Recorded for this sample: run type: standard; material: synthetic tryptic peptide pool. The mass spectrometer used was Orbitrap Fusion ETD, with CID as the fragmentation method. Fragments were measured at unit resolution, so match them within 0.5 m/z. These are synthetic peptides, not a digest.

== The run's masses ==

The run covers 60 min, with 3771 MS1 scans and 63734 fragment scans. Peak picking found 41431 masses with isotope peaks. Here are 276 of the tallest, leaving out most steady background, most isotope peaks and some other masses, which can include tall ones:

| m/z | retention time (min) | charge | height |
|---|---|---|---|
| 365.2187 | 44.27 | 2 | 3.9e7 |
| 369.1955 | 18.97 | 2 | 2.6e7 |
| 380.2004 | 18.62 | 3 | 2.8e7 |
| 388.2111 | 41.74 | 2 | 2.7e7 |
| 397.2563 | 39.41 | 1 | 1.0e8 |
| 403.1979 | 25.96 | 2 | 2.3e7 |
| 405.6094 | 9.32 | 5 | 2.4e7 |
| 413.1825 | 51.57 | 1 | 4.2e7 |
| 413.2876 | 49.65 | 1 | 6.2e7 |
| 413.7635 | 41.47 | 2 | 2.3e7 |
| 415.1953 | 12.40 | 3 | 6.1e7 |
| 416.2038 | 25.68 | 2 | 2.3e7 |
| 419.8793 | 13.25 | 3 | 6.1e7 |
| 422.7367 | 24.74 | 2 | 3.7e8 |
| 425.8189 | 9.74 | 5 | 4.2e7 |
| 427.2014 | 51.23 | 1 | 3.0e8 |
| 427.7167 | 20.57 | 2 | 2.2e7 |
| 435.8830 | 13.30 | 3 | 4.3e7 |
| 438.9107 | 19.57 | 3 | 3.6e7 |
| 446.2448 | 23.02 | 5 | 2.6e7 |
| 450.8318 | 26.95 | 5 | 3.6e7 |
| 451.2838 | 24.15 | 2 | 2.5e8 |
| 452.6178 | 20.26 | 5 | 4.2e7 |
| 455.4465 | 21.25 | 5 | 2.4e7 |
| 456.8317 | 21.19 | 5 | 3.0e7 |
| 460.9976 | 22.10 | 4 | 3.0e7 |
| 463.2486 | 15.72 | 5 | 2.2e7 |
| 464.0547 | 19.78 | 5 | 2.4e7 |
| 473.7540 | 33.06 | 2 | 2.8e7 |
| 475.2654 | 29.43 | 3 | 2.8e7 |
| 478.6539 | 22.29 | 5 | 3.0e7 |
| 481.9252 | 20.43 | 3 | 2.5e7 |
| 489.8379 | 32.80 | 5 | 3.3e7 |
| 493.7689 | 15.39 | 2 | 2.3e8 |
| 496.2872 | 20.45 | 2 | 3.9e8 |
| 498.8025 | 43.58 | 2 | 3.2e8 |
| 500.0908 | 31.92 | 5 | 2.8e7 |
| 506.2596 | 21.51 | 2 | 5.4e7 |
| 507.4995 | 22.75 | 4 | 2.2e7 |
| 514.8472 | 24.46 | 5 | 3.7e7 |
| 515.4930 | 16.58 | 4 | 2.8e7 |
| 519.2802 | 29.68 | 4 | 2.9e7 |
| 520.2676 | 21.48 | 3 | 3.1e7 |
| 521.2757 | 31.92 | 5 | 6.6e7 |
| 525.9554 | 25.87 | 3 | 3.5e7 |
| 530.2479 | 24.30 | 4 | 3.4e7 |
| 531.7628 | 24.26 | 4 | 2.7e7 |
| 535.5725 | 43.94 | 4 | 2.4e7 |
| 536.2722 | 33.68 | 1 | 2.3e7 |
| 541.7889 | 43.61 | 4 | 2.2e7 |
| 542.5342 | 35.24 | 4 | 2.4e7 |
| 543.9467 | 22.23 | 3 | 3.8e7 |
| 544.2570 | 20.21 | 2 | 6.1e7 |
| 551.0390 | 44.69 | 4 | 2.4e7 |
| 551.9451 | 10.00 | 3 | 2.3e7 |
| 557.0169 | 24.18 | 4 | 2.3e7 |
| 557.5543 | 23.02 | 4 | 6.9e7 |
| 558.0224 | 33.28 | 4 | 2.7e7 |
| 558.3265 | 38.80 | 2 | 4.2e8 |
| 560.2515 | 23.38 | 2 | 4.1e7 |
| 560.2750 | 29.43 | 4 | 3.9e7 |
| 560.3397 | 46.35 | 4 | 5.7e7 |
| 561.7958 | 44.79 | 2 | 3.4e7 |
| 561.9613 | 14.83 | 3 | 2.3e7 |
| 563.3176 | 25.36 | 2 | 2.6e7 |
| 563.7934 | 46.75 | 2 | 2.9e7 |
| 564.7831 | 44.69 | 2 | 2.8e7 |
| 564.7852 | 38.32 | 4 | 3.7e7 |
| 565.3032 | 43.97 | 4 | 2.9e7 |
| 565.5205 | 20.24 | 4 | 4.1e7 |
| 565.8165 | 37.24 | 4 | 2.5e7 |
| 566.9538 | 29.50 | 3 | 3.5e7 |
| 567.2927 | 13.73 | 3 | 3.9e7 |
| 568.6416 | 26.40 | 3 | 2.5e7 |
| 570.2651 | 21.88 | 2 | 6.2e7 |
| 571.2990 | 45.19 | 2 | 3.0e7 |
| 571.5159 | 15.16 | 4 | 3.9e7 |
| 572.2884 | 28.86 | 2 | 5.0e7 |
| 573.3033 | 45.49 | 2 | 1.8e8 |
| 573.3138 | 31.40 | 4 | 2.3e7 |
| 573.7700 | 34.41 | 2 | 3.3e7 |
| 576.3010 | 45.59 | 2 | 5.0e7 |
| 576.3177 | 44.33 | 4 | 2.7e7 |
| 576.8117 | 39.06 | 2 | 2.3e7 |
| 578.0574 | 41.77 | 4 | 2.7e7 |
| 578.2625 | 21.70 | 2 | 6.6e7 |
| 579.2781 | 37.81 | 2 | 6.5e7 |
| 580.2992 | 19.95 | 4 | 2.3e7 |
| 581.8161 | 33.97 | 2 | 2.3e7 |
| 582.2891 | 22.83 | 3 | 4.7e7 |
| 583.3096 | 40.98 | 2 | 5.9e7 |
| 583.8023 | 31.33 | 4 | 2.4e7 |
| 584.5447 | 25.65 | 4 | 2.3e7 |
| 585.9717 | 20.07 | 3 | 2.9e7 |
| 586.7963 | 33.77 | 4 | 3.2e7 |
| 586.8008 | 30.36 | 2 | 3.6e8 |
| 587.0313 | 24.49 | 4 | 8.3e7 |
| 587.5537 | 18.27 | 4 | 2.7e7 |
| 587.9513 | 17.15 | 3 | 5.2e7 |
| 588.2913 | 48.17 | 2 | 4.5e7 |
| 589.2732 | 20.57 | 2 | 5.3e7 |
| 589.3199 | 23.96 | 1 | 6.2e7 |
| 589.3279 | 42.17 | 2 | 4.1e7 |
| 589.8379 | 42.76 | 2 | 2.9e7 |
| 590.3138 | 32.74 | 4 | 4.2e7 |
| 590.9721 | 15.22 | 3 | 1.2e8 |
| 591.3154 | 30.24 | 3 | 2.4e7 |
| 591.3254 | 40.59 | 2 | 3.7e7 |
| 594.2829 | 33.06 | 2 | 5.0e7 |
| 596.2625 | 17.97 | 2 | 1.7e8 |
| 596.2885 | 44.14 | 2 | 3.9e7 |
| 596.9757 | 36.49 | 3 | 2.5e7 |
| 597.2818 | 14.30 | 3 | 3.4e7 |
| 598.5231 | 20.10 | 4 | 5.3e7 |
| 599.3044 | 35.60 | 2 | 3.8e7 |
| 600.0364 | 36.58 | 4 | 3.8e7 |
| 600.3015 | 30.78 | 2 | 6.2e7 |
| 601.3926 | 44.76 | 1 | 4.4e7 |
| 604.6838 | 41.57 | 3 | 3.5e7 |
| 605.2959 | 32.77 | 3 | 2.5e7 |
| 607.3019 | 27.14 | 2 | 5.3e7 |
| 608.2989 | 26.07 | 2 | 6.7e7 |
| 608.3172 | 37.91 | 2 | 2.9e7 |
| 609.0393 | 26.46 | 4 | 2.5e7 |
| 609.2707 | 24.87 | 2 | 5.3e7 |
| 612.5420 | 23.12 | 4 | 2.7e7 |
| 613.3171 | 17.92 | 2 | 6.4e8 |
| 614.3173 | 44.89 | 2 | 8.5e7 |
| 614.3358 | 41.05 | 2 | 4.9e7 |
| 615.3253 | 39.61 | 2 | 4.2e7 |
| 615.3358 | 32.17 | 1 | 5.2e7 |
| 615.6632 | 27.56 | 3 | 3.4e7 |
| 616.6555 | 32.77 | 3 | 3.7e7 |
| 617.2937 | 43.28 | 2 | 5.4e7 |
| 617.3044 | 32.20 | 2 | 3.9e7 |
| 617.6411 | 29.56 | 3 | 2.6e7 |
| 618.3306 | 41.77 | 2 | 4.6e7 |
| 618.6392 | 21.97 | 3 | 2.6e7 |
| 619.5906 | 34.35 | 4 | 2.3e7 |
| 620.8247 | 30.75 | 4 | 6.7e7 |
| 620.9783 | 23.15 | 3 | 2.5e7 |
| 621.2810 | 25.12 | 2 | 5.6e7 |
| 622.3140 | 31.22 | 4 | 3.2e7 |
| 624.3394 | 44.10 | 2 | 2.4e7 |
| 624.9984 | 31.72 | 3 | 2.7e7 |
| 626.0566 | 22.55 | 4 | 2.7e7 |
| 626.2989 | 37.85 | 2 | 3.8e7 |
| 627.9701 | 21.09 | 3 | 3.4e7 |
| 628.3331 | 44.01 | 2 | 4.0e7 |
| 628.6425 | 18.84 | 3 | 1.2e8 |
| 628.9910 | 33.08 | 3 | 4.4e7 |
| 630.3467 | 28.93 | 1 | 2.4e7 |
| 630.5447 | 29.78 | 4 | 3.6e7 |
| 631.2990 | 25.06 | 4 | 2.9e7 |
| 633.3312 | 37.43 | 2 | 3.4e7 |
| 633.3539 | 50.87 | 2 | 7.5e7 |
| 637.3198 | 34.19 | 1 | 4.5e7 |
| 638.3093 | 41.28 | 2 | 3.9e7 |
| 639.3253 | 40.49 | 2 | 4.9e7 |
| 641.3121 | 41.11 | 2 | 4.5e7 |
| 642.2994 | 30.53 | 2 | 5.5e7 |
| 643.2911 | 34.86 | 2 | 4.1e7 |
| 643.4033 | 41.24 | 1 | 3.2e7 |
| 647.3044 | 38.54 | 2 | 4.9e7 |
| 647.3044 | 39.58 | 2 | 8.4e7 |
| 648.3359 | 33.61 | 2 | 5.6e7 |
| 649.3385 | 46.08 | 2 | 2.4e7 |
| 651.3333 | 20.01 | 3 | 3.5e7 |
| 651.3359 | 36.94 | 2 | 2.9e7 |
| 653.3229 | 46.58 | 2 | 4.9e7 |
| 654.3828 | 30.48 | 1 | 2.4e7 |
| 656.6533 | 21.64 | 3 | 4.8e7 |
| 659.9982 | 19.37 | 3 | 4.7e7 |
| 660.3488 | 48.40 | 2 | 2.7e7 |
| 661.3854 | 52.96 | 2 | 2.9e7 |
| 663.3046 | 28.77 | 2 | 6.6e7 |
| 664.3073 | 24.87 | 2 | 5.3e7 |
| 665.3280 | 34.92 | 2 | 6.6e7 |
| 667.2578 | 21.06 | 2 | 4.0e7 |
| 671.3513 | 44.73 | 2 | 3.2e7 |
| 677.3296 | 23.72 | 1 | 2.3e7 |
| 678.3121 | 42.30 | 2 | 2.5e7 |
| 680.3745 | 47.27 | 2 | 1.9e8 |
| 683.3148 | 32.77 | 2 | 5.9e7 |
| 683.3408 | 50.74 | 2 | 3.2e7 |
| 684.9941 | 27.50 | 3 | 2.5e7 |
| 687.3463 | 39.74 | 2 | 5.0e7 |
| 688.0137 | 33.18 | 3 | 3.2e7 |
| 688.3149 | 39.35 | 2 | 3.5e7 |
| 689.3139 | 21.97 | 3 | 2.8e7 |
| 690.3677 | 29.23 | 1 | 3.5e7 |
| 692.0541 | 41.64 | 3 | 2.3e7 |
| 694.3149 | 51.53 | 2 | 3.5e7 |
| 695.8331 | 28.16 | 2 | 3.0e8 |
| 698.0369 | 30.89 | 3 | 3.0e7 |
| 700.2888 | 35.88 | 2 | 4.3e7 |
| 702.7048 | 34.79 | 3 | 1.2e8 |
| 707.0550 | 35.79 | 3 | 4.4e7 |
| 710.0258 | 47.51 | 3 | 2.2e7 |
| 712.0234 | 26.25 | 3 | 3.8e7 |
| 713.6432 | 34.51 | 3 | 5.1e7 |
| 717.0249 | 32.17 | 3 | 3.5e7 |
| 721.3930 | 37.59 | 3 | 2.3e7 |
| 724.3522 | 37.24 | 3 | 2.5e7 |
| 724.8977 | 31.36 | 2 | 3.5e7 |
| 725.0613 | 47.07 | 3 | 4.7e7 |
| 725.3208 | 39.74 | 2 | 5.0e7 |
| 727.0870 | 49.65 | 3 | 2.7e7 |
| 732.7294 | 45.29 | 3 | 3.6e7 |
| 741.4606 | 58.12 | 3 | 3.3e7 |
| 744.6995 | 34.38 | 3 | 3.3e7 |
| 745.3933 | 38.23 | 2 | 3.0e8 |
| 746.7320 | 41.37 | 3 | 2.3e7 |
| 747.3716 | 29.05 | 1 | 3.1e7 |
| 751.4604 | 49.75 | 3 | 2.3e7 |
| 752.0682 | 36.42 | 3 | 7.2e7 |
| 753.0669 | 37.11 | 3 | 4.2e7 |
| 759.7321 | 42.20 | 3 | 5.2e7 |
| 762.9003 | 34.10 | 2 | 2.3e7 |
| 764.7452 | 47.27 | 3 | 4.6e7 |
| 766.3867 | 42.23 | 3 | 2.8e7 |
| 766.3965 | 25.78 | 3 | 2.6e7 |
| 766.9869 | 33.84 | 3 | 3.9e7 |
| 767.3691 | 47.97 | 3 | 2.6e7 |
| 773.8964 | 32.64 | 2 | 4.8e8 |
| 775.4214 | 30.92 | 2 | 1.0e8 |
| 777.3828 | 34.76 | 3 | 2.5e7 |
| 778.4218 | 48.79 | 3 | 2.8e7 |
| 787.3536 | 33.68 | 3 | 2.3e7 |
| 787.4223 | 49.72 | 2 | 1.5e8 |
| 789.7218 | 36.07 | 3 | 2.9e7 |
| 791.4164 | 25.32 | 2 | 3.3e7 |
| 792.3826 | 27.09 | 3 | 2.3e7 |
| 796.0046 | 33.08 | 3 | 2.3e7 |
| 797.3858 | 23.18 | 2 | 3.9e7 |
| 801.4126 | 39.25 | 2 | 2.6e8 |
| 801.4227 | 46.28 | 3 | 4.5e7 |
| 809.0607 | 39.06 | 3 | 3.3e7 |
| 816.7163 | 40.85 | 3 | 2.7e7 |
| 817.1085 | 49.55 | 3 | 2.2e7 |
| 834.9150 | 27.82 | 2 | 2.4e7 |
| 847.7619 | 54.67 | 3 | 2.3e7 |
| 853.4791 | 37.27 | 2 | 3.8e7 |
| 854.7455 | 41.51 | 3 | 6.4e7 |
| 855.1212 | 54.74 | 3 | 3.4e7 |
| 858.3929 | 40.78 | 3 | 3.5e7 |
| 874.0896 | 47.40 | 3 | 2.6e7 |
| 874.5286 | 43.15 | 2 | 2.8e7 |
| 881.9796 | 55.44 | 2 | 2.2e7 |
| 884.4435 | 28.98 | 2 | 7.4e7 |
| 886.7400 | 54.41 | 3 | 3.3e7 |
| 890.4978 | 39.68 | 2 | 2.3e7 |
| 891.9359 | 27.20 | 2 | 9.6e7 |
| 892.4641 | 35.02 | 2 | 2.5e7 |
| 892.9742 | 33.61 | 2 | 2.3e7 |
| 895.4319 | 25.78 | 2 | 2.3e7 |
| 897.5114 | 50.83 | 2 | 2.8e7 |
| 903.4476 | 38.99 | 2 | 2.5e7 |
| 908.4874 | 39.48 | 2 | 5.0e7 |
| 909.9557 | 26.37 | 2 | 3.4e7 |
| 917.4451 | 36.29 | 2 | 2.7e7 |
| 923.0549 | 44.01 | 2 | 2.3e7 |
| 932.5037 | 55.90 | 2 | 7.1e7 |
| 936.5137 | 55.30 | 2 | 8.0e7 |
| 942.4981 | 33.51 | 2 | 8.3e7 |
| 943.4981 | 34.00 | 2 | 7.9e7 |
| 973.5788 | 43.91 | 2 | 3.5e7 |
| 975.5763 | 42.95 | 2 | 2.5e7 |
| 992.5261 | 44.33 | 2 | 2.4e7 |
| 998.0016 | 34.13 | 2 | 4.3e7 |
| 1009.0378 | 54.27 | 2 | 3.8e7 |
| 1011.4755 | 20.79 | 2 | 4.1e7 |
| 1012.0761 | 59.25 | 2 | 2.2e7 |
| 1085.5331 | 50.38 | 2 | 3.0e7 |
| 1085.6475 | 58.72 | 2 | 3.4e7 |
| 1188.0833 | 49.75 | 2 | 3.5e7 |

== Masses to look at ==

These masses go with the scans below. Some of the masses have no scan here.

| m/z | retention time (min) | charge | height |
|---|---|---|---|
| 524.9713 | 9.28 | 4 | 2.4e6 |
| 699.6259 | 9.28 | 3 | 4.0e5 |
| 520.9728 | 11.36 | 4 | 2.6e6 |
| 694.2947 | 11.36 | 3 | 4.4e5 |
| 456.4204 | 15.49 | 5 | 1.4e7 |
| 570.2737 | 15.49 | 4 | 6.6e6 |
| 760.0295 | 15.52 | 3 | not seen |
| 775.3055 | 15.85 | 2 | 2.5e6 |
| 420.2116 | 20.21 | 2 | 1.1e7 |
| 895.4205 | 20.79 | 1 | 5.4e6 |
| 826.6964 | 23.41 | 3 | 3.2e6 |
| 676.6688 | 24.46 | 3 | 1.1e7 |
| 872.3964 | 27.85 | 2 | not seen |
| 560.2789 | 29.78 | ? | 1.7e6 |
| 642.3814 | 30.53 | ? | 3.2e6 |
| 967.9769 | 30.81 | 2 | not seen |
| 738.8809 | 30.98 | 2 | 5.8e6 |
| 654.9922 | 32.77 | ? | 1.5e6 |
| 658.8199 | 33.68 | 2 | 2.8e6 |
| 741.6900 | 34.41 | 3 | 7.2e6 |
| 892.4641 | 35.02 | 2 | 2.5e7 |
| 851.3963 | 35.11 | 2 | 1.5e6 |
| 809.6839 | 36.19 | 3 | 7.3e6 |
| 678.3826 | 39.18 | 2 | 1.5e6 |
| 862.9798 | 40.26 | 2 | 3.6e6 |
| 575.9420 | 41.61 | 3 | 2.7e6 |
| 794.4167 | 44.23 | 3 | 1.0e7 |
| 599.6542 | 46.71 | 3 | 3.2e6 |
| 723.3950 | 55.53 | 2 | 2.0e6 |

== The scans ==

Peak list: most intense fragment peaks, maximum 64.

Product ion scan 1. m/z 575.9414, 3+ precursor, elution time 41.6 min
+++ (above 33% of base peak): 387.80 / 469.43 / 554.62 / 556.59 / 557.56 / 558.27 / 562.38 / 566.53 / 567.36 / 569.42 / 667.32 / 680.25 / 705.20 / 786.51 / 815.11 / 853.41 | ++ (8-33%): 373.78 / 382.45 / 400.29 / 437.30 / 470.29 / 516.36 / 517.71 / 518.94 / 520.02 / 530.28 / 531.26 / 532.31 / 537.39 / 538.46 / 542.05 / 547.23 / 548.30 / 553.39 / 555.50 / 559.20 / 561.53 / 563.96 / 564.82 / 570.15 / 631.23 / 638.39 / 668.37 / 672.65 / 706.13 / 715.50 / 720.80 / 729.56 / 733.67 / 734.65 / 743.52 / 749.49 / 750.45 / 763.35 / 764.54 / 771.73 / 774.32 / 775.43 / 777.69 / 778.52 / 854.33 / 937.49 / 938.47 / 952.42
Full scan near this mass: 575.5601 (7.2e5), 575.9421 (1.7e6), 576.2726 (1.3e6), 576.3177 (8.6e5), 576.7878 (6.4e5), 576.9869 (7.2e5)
Peak assignments: [(667.32, "y5"), (853.41, "y6 +W"), (952.42, "y7 +V"), (631.23, "y10++ +DGH"), (705.20, "y11++ +F"), (786.51, "y12++ +Y"), (815.11, "y13++ +G"), (774.32, "b7"), (387.80, "b7++"), (530.28, "b9++ +VW"), (437.30, "b8++ or a4"), (668.37, "y5 13C"), (775.43, "b7 13C"), (854.33, "y6 13C")]
Best candidate: PGYFDGHVWPM[+15.9949]YLK [confident]

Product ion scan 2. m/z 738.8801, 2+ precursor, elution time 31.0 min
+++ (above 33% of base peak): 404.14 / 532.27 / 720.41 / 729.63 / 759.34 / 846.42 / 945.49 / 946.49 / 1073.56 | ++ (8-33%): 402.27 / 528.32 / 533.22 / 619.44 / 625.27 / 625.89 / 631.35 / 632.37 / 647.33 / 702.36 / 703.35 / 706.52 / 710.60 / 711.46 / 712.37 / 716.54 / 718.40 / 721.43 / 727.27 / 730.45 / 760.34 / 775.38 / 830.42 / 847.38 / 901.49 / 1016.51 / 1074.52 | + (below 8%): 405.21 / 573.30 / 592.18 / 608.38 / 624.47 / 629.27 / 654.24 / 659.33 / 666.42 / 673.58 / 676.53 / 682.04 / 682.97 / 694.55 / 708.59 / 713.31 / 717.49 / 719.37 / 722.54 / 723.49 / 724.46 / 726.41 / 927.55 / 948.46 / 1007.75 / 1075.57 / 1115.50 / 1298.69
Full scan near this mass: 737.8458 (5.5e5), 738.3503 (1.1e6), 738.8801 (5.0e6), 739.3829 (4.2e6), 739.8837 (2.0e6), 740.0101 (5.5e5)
Peak assignments: [(404.14, "y3 +PQC[+57.0215]"), (532.27, "y4 +K"), (631.35, "y5 +V"), (702.36, "y6 +A"), (759.34, "y7 +G"), (830.42, "y8 +A"), (901.49, "y9 +A"), (1016.51, "y10 +D"), (1115.50, "y11 +V"), (647.33, "b6"), (718.40, "b7 +A"), (775.38, "b8 +G"), (846.42, "b9 +A"), (945.49, "b10 +V"), (1073.56, "b11 +K"), (1298.69, "b13 +PQ"), (629.27, "b6-H2O"), (927.55, "b10-H2O"), (729.63, "precursor-H2O++"), (405.21, "y3 13C"), (533.22, "y4 13C"), (632.37, "y5 13C"), (719.37, "b7 13C"), (760.34, "y7 13C"), (847.38, "b9 13C"), (946.49, "b10 13C"), (1074.52, "b11 13C")]
Best candidate: YVVVDAAGAVKPQC[+57.0215] [confident]

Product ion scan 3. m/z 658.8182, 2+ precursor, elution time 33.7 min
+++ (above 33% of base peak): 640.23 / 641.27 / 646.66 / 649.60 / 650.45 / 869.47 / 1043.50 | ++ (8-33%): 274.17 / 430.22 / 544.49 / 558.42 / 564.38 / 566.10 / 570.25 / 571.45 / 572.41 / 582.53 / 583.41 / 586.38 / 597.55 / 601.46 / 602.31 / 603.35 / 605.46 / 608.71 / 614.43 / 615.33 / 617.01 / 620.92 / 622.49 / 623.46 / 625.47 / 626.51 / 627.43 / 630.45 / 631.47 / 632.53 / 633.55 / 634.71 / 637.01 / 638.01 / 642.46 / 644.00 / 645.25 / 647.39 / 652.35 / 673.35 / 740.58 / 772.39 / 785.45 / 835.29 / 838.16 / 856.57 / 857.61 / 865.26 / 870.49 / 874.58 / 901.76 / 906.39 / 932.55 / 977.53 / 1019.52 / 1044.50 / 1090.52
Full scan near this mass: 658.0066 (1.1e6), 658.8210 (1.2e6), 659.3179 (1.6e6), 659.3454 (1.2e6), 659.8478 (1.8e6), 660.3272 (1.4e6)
Peak assignments: [(586.38, "y5"), (673.35, "y6 +S"), (772.39, "y7 +V"), (869.47, "y8 +P"), (1043.50, "y10 +SS"), (602.31, "y11++ +C[+57.0215]"), (274.17, "b2 +LC[+57.0215]"), (977.53, "b9"), (614.43, "b11++ +HL"), (430.22, "b4-H2O"), (649.60, "precursor-H2O++"), (870.49, "y8 13C"), (1044.50, "y10 13C")]
Best candidate: LC[+57.0215]SSPVSM[+15.9949]VHLA [probable]

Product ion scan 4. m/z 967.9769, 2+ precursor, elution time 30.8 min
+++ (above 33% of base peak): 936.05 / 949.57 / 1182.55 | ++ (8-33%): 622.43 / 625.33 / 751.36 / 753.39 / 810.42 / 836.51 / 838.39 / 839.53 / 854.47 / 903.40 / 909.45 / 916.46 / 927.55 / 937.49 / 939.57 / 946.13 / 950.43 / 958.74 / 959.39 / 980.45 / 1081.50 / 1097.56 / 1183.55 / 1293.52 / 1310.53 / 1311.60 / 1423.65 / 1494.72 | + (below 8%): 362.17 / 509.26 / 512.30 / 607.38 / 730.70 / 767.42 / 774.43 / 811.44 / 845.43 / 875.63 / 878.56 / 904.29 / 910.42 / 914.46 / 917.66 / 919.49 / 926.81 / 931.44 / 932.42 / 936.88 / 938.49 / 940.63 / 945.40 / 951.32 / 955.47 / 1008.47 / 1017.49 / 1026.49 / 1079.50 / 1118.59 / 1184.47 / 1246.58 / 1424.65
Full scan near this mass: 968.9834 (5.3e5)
Peak assignments: [(362.17, "y3 +SQK"), (509.26, "y4 +M[+15.9949]"), (622.43, "y5 +L"), (751.36, "y6 +E"), (838.39, "y7 +S"), (909.45, "y8 +A"), (980.45, "y9 +A"), (1081.50, "y10 +T"), (1182.55, "y11 +T"), (1310.53, "y12 +Q"), (1423.65, "y13 +L"), (1494.72, "y14 +A"), (919.49, "y18++"), (512.30, "b6"), (625.33, "b7 +L"), (753.39, "b8 +Q"), (854.47, "b9 +T"), (955.47, "b10 +T"), (1026.49, "b11 +A"), (1097.56, "b12 +A"), (1293.52, "y12-NH3"), (607.38, "b7-H2O"), (836.51, "b9-H2O"), (937.49, "b10-H2O"), (1008.47, "b11-H2O"), (1079.50, "b12-H2O"), (958.74, "precursor-H2O++"), (839.53, "y7 13C"), (910.42, "y8 13C"), (1183.55, "y11 13C"), (1311.60, "y12 13C"), (1424.65, "y13 13C")]
Best candidate: PAGSQALQTTAASELM[+15.9949]SQK [confident]

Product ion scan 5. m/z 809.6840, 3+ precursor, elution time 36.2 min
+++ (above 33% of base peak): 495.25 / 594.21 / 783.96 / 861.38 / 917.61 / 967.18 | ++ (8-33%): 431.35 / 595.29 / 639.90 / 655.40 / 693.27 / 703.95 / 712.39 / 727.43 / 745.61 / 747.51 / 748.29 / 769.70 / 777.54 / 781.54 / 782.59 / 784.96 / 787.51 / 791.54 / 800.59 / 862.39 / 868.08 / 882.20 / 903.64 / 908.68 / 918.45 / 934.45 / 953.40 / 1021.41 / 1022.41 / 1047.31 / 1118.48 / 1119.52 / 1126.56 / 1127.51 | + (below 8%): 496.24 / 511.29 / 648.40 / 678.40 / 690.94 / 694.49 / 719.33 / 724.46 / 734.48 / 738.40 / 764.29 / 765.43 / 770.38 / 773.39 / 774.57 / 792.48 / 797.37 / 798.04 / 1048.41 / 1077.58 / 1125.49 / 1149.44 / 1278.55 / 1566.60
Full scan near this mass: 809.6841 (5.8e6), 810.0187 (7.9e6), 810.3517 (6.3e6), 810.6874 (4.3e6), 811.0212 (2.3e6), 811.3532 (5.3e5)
Peak assignments: -
Best candidate: unassigned

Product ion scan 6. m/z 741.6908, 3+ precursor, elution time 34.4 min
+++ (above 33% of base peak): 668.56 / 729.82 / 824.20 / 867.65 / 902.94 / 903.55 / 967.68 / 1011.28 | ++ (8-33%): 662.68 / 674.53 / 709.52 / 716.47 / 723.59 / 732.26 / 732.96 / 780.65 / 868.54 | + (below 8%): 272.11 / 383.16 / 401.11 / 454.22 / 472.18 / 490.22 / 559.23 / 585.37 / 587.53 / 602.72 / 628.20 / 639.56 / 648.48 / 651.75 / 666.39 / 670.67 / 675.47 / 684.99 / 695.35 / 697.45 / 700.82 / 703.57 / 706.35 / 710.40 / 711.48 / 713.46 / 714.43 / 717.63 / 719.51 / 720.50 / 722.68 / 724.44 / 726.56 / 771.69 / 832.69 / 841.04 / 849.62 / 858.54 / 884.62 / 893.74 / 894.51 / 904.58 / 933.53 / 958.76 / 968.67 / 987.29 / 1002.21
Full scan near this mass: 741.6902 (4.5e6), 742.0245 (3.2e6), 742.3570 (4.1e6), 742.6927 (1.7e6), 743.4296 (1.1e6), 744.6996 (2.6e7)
Peak assignments: [(587.53, "y10++"), (716.47, "y12++ +EE"), (780.65, "y13++ +Q"), (824.20, "y14++ +S"), (867.65, "y15++ +S"), (902.94, "y16++ +A"), (967.68, "y17++ +E"), (1011.28, "y18++ +S"), (674.53, "y18+++"), (490.22, "b5"), (272.11, "b3-H2O"), (401.11, "b4-H2O"), (559.23, "b6-H2O")]
Best candidate: DSSEASSQEEDVLQHAIIHK [probable]

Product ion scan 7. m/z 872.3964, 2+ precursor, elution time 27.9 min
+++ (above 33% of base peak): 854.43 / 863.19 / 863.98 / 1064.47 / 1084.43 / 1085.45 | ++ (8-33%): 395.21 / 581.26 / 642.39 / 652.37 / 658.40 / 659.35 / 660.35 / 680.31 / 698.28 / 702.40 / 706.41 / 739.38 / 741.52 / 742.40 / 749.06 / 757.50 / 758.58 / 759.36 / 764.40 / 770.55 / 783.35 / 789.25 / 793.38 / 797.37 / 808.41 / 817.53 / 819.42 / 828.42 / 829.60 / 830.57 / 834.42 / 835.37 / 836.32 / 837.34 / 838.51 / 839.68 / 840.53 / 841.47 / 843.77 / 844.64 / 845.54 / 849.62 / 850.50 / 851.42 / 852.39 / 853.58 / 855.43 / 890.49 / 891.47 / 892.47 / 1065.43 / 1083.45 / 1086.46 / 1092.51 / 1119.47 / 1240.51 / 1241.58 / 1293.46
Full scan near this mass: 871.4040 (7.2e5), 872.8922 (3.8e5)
Peak assignments: [(395.21, "y3 +YGR"), (581.26, "y5 +GE"), (652.37, "y6 +A"), (838.51, "y8 +SV"), (1064.47, "y10 +PE"), (1293.46, "y13 +GGD"), (741.52, "y15++ +TS"), (680.31, "b7"), (1092.51, "b11"), (863.19, "precursor-H2O++"), (1065.43, "y10 13C")]
Best candidate: VYTSGGDPESVAGEYGR [probable]

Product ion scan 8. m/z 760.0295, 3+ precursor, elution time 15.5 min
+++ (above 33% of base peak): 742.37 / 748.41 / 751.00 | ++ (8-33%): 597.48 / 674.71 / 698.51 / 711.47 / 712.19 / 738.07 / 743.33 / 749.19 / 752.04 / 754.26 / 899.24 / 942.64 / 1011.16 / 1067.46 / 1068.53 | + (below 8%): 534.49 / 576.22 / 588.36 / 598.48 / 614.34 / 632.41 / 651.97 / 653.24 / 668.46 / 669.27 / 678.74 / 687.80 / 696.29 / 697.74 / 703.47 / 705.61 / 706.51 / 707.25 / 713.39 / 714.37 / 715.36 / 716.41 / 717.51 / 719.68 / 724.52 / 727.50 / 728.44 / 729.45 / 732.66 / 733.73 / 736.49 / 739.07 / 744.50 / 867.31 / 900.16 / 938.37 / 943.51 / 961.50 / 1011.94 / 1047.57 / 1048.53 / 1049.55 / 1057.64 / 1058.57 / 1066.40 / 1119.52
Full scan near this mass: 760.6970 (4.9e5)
Peak assignments: [(614.34, "y6"), (1067.46, "y10"), (899.24, "y17++"), (942.64, "y18++ +S"), (1011.16, "y19++ +H"), (674.71, "y19+++"), (712.19, "b13++"), (754.26, "precursor-H2O+++"), (1068.53, "y10 13C")]
Best candidate: QEHSGSEEAQKPNLEGSVSHK [confident]

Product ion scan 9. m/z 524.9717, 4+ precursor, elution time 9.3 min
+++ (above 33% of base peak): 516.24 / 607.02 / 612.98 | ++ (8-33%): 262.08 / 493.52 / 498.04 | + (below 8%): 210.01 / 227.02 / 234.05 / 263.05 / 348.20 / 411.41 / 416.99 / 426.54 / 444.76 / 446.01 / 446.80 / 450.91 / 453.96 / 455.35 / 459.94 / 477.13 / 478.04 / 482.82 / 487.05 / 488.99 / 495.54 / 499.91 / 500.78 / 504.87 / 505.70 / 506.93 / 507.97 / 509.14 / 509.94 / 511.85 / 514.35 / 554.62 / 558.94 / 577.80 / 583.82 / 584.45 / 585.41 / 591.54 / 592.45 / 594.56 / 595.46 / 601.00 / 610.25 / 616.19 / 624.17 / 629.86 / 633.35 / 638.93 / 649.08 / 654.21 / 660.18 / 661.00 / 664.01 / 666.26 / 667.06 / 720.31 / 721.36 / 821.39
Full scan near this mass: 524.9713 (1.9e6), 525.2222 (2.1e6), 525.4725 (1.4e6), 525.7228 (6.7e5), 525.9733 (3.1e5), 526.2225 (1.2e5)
Peak assignments: [(633.35, "y7"), (720.31, "y8 +S"), (595.46, "y13++"), (262.08, "b2 +TC[+57.0215]"), (638.93, "b12++"), (612.98, "y19+++ or b18+++"), (721.36, "y8 13C")]
Best candidate: TC[+57.0215]SSM[+15.9949]TSHGSSHTSGVESGGK [confident]

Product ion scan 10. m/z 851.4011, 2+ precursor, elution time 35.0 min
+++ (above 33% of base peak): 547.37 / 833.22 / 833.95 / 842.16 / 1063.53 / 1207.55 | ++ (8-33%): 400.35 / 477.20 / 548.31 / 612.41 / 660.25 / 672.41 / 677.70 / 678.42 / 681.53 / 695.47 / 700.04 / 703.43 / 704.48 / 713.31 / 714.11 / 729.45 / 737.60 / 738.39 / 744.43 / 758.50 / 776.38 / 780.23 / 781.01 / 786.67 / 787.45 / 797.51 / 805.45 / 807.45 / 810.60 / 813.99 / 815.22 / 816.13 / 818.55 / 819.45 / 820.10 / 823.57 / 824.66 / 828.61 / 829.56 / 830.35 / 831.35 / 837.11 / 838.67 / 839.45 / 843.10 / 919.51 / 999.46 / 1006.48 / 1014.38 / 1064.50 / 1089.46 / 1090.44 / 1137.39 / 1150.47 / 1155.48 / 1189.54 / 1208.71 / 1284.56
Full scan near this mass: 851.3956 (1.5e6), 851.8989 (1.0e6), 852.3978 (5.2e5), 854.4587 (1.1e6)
Peak assignments: [(400.35, "y4"), (547.37, "y5 +F"), (703.43, "y7 +GV"), (818.55, "y8 +D"), (919.51, "y9 +T"), (1006.48, "y10 +S"), (1063.53, "y11 +G"), (1150.47, "y12 +S"), (1207.55, "y13 +G"), (713.31, "y15++ +AM[+15.9949]"), (999.46, "b10"), (1155.48, "b12 +GV"), (477.20, "b4-H2O"), (1137.39, "b12-H2O"), (1284.56, "b13-H2O"), (842.16, "precursor-H2O++"), (548.31, "y5 13C"), (1064.50, "y11 13C"), (1208.71, "y13 13C")]
Best candidate: EFAM[+15.9949]GSGSTDGVFGPVK [probable]

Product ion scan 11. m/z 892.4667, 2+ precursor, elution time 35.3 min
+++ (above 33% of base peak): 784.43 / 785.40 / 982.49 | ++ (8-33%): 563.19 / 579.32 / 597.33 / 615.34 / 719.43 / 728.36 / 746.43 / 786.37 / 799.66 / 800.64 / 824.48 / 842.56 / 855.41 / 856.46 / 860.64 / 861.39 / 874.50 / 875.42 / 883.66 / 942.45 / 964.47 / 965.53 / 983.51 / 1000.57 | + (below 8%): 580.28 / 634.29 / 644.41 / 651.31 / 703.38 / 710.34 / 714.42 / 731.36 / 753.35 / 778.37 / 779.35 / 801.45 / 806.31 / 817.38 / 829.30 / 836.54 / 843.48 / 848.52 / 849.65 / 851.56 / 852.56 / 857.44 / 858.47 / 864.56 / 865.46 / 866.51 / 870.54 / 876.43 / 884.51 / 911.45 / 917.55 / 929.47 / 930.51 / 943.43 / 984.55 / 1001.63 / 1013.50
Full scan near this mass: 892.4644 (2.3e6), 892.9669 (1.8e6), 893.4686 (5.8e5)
Peak assignments: [(784.43, "y8"), (855.41, "y9 +A"), (942.45, "y10 +S"), (1013.50, "y11 +A"), (842.56, "b9"), (929.47, "b10 +S"), (1000.57, "b11 +A"), (753.35, "b8-H2O"), (824.48, "b9-H2O"), (911.45, "b10-H2O"), (982.49, "b11-H2O"), (883.66, "precursor-H2O++"), (785.40, "y8 13C"), (843.48, "b9 13C"), (856.46, "y9 13C"), (930.51, "b10 13C"), (943.43, "y10 13C"), (983.51, "b11-H2O 13C"), (1001.63, "b11 13C")]
Best candidate: SIDAVIATASAPPSSSPGR [probable]

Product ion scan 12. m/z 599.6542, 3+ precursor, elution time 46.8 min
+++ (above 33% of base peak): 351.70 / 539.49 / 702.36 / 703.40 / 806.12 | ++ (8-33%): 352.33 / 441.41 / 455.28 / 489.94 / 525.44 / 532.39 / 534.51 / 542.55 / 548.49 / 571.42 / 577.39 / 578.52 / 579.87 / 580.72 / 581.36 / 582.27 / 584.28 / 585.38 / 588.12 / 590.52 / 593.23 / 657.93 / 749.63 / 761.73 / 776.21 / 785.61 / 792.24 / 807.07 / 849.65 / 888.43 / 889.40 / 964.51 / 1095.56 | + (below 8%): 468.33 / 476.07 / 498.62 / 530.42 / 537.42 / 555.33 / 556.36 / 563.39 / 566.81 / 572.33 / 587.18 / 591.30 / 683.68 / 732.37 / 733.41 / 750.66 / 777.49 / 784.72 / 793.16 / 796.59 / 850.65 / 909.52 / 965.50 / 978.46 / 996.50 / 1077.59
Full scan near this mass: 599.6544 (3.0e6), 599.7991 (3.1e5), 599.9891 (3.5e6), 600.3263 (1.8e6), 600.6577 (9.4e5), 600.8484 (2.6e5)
Peak assignments: [(702.36, "y6"), (351.70, "y6++"), (888.43, "y8 +SV"), (749.63, "y13++"), (806.12, "y14++ +L"), (849.65, "y15++ +S"), (796.59, "b7"), (909.52, "b8 +L"), (455.28, "b8++"), (996.50, "b9 +S"), (1095.56, "b10 +V"), (548.49, "b10++"), (761.73, "b14++"), (489.94, "b9-H2O++"), (1077.59, "b10-H2O"), (539.49, "b10-H2O++"), (703.40, "y6 13C"), (889.40, "y8 13C")]
Best candidate: VSLMDHLLSVPETVEK [confident]

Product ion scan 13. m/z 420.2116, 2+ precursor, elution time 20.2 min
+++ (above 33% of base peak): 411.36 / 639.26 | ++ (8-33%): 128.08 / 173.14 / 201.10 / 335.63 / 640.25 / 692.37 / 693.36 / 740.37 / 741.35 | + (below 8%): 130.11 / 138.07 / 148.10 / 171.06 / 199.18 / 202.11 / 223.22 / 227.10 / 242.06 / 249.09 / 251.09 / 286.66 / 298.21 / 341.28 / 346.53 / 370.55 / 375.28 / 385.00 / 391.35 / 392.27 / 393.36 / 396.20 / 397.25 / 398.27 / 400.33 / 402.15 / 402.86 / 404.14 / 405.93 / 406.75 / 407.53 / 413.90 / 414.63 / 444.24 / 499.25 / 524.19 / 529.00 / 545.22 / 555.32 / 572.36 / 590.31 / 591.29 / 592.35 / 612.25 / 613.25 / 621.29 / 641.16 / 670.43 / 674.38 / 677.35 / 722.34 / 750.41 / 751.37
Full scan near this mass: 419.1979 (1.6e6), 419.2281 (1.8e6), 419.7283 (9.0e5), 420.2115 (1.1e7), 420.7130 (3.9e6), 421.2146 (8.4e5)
Peak assignments: [(148.10, "y1 +E"), (249.09, "y2 +T"), (396.20, "y3 +F"), (524.19, "y4 +K"), (639.26, "y5 +D"), (740.37, "y6 +T"), (201.10, "b2 +VT"), (444.24, "b4 +DK"), (591.29, "b5 +F"), (692.37, "b6 +T"), (621.29, "y5-H2O"), (722.34, "y6-H2O"), (674.38, "b6-H2O"), (173.14, "a2"), (411.36, "precursor-H2O++"), (592.35, "b5 13C"), (640.25, "y5 13C"), (693.36, "b6 13C"), (741.35, "y6 13C")]
Best candidate: VTDKFTE [confident]

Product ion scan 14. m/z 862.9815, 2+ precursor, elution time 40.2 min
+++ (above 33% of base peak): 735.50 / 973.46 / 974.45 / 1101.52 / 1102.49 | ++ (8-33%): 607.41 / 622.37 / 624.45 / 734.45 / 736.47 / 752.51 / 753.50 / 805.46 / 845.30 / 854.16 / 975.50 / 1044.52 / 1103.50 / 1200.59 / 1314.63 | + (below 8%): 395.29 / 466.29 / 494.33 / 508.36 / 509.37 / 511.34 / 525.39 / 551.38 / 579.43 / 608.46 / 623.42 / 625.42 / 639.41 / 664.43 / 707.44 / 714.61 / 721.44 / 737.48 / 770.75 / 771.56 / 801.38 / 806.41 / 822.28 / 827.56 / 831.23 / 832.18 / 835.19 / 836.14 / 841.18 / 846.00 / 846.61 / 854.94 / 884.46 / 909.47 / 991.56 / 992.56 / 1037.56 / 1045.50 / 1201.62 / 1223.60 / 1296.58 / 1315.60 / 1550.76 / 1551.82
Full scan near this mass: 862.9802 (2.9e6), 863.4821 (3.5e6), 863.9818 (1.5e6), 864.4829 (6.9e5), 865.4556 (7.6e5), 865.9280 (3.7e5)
Peak assignments: [(805.46, "y8"), (973.46, "y10 +PA"), (1044.52, "y11 +A"), (1101.52, "y12 +G"), (551.38, "y12++"), (1200.59, "y13 +V"), (1314.63, "y14 +N"), (525.39, "b5"), (624.45, "b6 +V"), (752.51, "b8 +GA"), (991.56, "b11 +PAA"), (1550.76, "b17"), (508.36, "b5-NH3"), (607.41, "b6-NH3"), (664.43, "b7-NH3"), (735.50, "b8-NH3"), (734.45, "b8-H2O or y7"), (854.16, "precursor-H2O++"), (608.46, "b6-NH3 13C"), (625.42, "b6 13C"), (736.47, "b8-NH3 13C"), (753.50, "b8 13C"), (974.45, "y10 13C"), (992.56, "b11 13C"), (1045.50, "y11 13C"), (1102.49, "y12 13C"), (1201.62, "y13 13C"), (1315.60, "y14 13C"), (1551.82, "b17 13C")]
Best candidate: LAILNVGAPAAGM[+15.9949]NAAVR [confident]

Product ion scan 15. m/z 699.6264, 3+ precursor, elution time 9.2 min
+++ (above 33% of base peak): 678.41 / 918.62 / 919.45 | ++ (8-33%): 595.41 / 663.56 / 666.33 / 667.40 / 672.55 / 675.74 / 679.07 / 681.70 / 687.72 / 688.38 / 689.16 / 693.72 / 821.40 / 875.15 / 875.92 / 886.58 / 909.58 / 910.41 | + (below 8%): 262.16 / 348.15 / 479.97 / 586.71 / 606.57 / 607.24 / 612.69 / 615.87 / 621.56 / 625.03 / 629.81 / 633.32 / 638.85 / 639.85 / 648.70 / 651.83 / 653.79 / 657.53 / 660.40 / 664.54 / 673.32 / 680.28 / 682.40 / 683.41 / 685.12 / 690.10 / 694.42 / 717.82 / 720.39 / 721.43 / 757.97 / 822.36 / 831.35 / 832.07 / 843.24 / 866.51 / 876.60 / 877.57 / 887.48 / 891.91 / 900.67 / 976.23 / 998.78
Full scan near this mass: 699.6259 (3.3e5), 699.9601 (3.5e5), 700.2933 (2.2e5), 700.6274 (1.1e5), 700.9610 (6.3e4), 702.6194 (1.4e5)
The same neutral mass as scan 9, at another charge and at about the same time. The peaks in common include scan 9's b2, b12++, y7, y8 and y13++.
Peak assignments: [(348.15, "y4"), (633.32, "y7 +GVE"), (720.39, "y8 +S"), (821.40, "y9 +T"), (479.97, "y10++ +H"), (595.41, "y13++ +GSS"), (757.97, "y16++ +TSH"), (831.35, "y17++ +M[+15.9949]"), (875.15, "y18++ +S"), (918.62, "y19++ +S"), (262.16, "b2 +TC[+57.0215]"), (638.85, "b12++"), (666.33, "b6-H2O or y20+++"), (693.72, "precursor-H2O+++"), (721.43, "y8 13C"), (822.36, "y9 13C")]
Best candidate: TC[+57.0215]SSM[+15.9949]TSHGSSHTSGVESGGK [confident]

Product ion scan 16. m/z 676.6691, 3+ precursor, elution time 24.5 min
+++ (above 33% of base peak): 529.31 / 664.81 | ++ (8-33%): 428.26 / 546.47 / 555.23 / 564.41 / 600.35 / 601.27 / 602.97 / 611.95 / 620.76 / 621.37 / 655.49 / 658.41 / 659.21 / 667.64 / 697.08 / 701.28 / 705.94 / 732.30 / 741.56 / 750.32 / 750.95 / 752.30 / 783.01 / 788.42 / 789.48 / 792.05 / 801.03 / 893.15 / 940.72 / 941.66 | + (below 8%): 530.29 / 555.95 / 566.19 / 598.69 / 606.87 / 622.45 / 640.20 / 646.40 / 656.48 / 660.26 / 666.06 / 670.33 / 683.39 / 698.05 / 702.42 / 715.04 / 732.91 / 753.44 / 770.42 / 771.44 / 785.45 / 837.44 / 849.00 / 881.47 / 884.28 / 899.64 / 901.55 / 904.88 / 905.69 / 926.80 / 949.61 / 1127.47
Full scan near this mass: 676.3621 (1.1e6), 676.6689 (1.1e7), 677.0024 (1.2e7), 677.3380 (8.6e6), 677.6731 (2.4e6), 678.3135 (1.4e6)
Peak assignments: [(428.26, "y4"), (529.31, "y5 +T"), (600.35, "y6 +A"), (701.28, "y7 +T"), (788.42, "y8 +S"), (901.55, "y9 +I"), (1127.47, "b12"), (564.41, "b12++"), (620.76, "b13++ +I"), (715.04, "b15++ +ST"), (750.32, "b16++ +A"), (801.03, "b17++ +T"), (893.15, "b19++ +PS"), (683.39, "y7-H2O"), (770.42, "y8-H2O"), (555.23, "b12-H2O++"), (611.95, "b13-H2O++"), (655.49, "b14-H2O++"), (705.94, "b15-H2O++"), (741.56, "b16-H2O++"), (792.05, "b17-H2O++"), (601.27, "y6 13C"), (702.42, "y7 13C"), (789.48, "y8 13C")]
Best candidate: TDHSVASSPSSAISTATPSPK [confident]

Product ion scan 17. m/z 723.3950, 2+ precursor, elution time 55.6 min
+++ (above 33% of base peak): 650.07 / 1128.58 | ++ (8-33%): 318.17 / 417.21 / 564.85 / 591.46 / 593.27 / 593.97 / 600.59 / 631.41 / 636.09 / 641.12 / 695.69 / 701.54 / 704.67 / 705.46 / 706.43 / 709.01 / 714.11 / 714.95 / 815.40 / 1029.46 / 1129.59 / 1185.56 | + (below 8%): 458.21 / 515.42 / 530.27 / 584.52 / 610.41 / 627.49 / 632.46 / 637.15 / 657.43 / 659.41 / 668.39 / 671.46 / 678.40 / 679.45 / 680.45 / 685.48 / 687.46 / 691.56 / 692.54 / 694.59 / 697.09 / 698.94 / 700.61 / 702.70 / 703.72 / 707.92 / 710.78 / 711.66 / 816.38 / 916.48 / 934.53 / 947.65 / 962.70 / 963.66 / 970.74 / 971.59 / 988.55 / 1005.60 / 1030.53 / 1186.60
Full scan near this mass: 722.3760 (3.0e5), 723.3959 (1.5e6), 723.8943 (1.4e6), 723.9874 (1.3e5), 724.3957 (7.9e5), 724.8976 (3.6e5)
Peak assignments: [(318.17, "y3 +GLE"), (417.21, "y4 +V"), (530.27, "y5 +L"), (631.41, "y6 +T"), (988.55, "y9 +PLF"), (458.21, "b3 +WDR"), (668.39, "b5 +PL"), (815.40, "b6 +F"), (916.48, "b7 +T"), (1029.46, "b8 +L"), (1128.58, "b9 +V"), (564.85, "b9++"), (1185.56, "b10 +G"), (593.27, "b10++"), (650.07, "b11++ +L"), (632.46, "y6 13C"), (816.38, "b6 13C"), (1030.53, "b8 13C"), (1129.59, "b9 13C"), (1186.60, "b10 13C")]
Best candidate: WDRPLFTLVGLE [confident]

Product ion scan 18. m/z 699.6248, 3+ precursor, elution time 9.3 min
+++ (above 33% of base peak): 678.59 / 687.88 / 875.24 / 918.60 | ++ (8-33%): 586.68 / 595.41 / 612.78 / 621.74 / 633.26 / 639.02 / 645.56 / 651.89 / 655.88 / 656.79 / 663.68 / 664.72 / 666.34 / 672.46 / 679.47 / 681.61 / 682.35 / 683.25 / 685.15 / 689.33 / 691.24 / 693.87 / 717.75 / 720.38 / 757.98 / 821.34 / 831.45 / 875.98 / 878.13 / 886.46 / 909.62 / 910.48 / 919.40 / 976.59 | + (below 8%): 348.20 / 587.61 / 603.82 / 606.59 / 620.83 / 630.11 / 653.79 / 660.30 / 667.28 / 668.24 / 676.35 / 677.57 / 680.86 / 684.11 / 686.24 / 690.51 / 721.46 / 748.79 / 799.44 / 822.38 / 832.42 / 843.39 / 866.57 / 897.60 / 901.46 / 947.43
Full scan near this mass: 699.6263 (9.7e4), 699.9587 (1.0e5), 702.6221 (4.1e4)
The same precursor as scan 15 and at about the same time. The peaks in common include scan 15's y4, y7, y8, y9, y13++, y16++, y17++ and y19++.
Peak assignments: [(348.20, "y4"), (633.26, "y7 +GVE"), (720.38, "y8 +S"), (821.34, "y9 +T"), (595.41, "y13++"), (663.68, "y14++ +H"), (757.98, "y16++ +TS"), (831.45, "y17++ +M[+15.9949]"), (918.60, "y19++ +SS"), (639.02, "b12++"), (689.33, "b13++ +T"), (666.34, "y20+++ or b6-H2O"), (875.24, "y18++ or b17++"), (693.87, "precursor-H2O+++"), (721.46, "y8 13C"), (822.38, "y9 13C")]
Best candidate: TC[+57.0215]SSM[+15.9949]TSHGSSHTSGVESGGK [confident]

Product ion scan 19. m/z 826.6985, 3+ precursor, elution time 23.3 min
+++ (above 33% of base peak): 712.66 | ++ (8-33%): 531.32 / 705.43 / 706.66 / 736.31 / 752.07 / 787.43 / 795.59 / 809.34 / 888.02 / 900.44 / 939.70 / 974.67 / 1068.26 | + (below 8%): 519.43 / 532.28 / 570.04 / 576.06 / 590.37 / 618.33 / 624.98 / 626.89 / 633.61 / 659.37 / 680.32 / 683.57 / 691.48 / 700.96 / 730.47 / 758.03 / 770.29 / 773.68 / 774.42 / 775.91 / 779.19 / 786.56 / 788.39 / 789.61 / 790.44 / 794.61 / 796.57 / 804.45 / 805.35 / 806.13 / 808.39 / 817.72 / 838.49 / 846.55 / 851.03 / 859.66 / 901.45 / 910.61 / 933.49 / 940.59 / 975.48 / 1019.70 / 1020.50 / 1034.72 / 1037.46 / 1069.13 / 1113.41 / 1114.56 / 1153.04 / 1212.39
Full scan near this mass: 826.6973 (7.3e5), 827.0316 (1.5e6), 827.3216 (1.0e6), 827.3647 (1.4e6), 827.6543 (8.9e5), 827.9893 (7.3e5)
Peak assignments: [(531.32, "y5"), (659.37, "y6 +Q"), (787.43, "y7 +Q"), (900.44, "y8 +L"), (1037.46, "y9 +H"), (752.07, "y13++"), (795.59, "y14++ +S"), (939.70, "y16++ +C[+57.0215]Q"), (1068.26, "y18++ +PC[+57.0215]"), (712.66, "y18+++"), (736.31, "y19+++ +A"), (1113.41, "b9"), (1212.39, "b10 +V"), (974.67, "b16++"), (532.28, "y5 13C"), (788.39, "y7 13C"), (901.45, "y8 13C")]
Best candidate: C[+39.9949]EAPC[+57.0215]C[+57.0215]QSHVQTHLQQPSTAR [likely]

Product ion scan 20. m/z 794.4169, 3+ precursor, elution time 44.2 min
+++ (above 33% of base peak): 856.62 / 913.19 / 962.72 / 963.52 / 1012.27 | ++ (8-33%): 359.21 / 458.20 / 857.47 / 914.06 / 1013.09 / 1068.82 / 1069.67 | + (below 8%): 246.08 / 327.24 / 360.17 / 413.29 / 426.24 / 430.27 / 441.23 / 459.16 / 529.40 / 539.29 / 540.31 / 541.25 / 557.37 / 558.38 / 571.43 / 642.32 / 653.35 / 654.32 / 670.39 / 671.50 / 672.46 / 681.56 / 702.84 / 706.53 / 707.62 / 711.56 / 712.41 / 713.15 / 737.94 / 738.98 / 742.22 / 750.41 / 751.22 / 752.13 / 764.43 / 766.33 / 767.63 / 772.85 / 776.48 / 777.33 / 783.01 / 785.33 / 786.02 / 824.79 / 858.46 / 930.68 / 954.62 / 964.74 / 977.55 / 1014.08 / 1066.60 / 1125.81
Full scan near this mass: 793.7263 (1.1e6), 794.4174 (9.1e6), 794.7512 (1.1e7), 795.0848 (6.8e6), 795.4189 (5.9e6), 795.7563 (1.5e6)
Peak assignments: [(856.62, "y15++"), (913.19, "y16++ +I"), (962.72, "y17++ +V"), (1012.27, "y18++ +V"), (1068.82, "y19++ +L"), (1125.81, "y20++ +N"), (246.08, "b2 +MN"), (359.21, "b3 +L"), (458.20, "b4 +V"), (557.37, "b5 +V"), (670.39, "b6 +I"), (767.63, "b7 +P"), (540.31, "b5-NH3"), (653.35, "b6-NH3"), (430.27, "a4"), (360.17, "b3 13C"), (459.16, "b4 13C"), (541.25, "b5-NH3 13C"), (558.38, "b5 13C")]
Best candidate: MNLVVIPDSLQTTAM[+15.9949]PQTLHR [confident]

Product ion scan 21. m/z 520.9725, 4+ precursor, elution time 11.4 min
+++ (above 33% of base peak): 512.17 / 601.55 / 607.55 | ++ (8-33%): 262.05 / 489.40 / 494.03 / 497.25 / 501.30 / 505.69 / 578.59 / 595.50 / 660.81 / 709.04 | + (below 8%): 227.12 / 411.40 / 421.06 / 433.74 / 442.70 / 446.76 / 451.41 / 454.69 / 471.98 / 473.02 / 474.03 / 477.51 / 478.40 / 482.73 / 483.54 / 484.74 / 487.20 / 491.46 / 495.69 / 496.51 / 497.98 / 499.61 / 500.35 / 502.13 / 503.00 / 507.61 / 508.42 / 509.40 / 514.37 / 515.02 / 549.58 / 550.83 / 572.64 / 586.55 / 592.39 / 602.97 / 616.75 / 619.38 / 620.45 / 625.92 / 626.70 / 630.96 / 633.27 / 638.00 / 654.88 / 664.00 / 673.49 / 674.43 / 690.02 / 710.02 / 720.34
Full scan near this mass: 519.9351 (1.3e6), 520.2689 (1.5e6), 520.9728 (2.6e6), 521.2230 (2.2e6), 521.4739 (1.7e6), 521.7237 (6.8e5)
Compared with scan 18, this peptide measures about 15.99 Da lighter. Recurring here: that scan's y7, y8 and y13++.
Peak assignments: [(633.27, "y7"), (720.34, "y8 +S"), (595.50, "y13++"), (505.69, "y16+++ +TSH"), (660.81, "y20+++"), (262.05, "b2 +TC[+57.0215]"), (578.59, "y18+++ or b17+++"), (607.55, "y19+++ or b18+++")]
Best candidate: TC[+57.0215]SSMTSHGSSHTSGVESGGK [confident]

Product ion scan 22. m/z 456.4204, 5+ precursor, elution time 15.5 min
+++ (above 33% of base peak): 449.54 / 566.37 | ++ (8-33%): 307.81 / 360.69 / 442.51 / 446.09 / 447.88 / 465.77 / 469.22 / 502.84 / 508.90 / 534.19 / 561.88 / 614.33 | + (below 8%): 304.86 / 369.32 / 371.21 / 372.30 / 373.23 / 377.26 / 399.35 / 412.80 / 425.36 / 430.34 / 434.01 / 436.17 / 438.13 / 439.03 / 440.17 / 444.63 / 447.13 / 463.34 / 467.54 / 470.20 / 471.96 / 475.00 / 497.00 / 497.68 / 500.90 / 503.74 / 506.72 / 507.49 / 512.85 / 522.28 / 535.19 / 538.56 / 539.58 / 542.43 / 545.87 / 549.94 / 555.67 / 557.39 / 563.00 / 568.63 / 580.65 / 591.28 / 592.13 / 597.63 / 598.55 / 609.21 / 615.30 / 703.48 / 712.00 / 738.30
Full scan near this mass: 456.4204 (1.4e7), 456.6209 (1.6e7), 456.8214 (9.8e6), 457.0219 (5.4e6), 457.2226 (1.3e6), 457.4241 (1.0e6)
Peak assignments: [(371.21, "y3 +SHK"), (557.39, "y5 +SV"), (614.33, "y6 +G"), (307.81, "y6++"), (534.19, "y10++"), (465.77, "y13+++ +AQK"), (508.90, "y14+++ +E"), (615.30, "y6 13C")]
Best candidate: QEHSGSEEAQKPNLEGSVSHK [confident]

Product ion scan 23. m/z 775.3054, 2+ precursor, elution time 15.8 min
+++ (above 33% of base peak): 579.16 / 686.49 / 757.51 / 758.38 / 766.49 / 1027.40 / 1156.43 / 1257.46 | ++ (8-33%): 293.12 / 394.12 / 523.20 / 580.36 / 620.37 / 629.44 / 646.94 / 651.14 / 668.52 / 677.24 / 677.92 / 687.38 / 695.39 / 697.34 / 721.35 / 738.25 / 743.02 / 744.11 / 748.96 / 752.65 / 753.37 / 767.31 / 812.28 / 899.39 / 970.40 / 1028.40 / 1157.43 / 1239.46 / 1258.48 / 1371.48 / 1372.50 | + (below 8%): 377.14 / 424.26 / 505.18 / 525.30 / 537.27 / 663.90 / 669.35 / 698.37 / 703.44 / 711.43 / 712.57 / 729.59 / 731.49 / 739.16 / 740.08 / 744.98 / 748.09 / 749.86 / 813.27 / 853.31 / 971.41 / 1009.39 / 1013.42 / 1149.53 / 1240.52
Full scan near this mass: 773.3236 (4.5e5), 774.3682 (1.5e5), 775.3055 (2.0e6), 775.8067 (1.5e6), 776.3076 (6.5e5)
Peak assignments: [(293.12, "y2 +NC[+57.0215]"), (394.12, "y3 +T"), (523.20, "y4 +E"), (651.14, "y5 +Q"), (738.25, "y6 +S"), (853.31, "y7 +D"), (1013.42, "y8 +C[+57.0215]"), (703.44, "y12++"), (424.26, "b5"), (537.27, "b6 +L"), (697.34, "b7 +C[+57.0215]"), (812.28, "b8 +D"), (899.39, "b9 +S"), (1027.40, "b10 +Q"), (1156.43, "b11 +E"), (579.16, "b11++"), (1257.46, "b12 +T"), (629.44, "b12++"), (1371.48, "b13 +N"), (686.49, "b13++"), (377.14, "y3-NH3"), (505.18, "y4-H2O"), (1009.39, "b10-H2O"), (1239.46, "b12-H2O"), (766.49, "precursor-H2O++"), (698.37, "b7 13C"), (739.16, "y6 13C"), (813.27, "b8 13C"), (1028.40, "b10 13C"), (1157.43, "b11 13C"), (1258.48, "b12 13C"), (1372.50, "b13 13C")]
Best candidate: SGAAHLC[+57.0215]DSQETNC[+57.0215] [confident]

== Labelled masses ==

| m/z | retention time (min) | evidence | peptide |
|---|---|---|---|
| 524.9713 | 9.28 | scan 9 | TC[+57.0215]SSM[+15.9949]TSHGSSHTSGVESGGK |
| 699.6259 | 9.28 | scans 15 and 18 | TC[+57.0215]SSM[+15.9949]TSHGSSHTSGVESGGK |
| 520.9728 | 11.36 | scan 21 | TC[+57.0215]SSMTSHGSSHTSGVESGGK |
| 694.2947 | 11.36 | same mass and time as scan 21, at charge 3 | TC[+57.0215]SSMTSHGSSHTSGVESGGK |
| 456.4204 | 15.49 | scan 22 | QEHSGSEEAQKPNLEGSVSHK |
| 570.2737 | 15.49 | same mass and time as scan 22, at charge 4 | QEHSGSEEAQKPNLEGSVSHK |
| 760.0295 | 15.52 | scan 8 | QEHSGSEEAQKPNLEGSVSHK |
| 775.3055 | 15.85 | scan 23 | SGAAHLC[+57.0215]DSQETNC[+57.0215] |
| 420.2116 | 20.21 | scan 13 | VTDKFTE |
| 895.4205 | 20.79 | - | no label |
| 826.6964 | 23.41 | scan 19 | C[+39.9949]EAPC[+57.0215]C[+57.0215]QSHVQTHLQQPSTAR (uncertain) |
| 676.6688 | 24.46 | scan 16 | TDHSVASSPSSAISTATPSPK |
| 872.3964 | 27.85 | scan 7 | VYTSGGDPESVAGEYGR |
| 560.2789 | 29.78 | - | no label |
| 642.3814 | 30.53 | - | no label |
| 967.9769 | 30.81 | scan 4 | PAGSQALQTTAASELM[+15.9949]SQK |
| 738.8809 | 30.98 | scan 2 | YVVVDAAGAVKPQC[+57.0215] |
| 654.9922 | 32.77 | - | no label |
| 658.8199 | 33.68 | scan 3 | LC[+57.0215]SSPVSM[+15.9949]VHLA |
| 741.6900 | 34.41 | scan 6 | DSSEASSQEEDVLQHAIIHK |
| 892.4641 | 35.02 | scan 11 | SIDAVIATASAPPSSSPGR |
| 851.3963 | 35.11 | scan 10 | EFAM[+15.9949]GSGSTDGVFGPVK |
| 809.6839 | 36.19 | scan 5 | no label |
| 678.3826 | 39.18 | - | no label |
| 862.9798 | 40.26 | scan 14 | LAILNVGAPAAGM[+15.9949]NAAVR |
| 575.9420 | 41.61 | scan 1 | PGYFDGHVWPM[+15.9949]YLK |
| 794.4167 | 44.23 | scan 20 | MNLVVIPDSLQTTAM[+15.9949]PQTLHR |
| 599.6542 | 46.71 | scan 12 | VSLMDHLLSVPETVEK |
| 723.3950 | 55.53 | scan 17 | WDRPLFTLVGLE |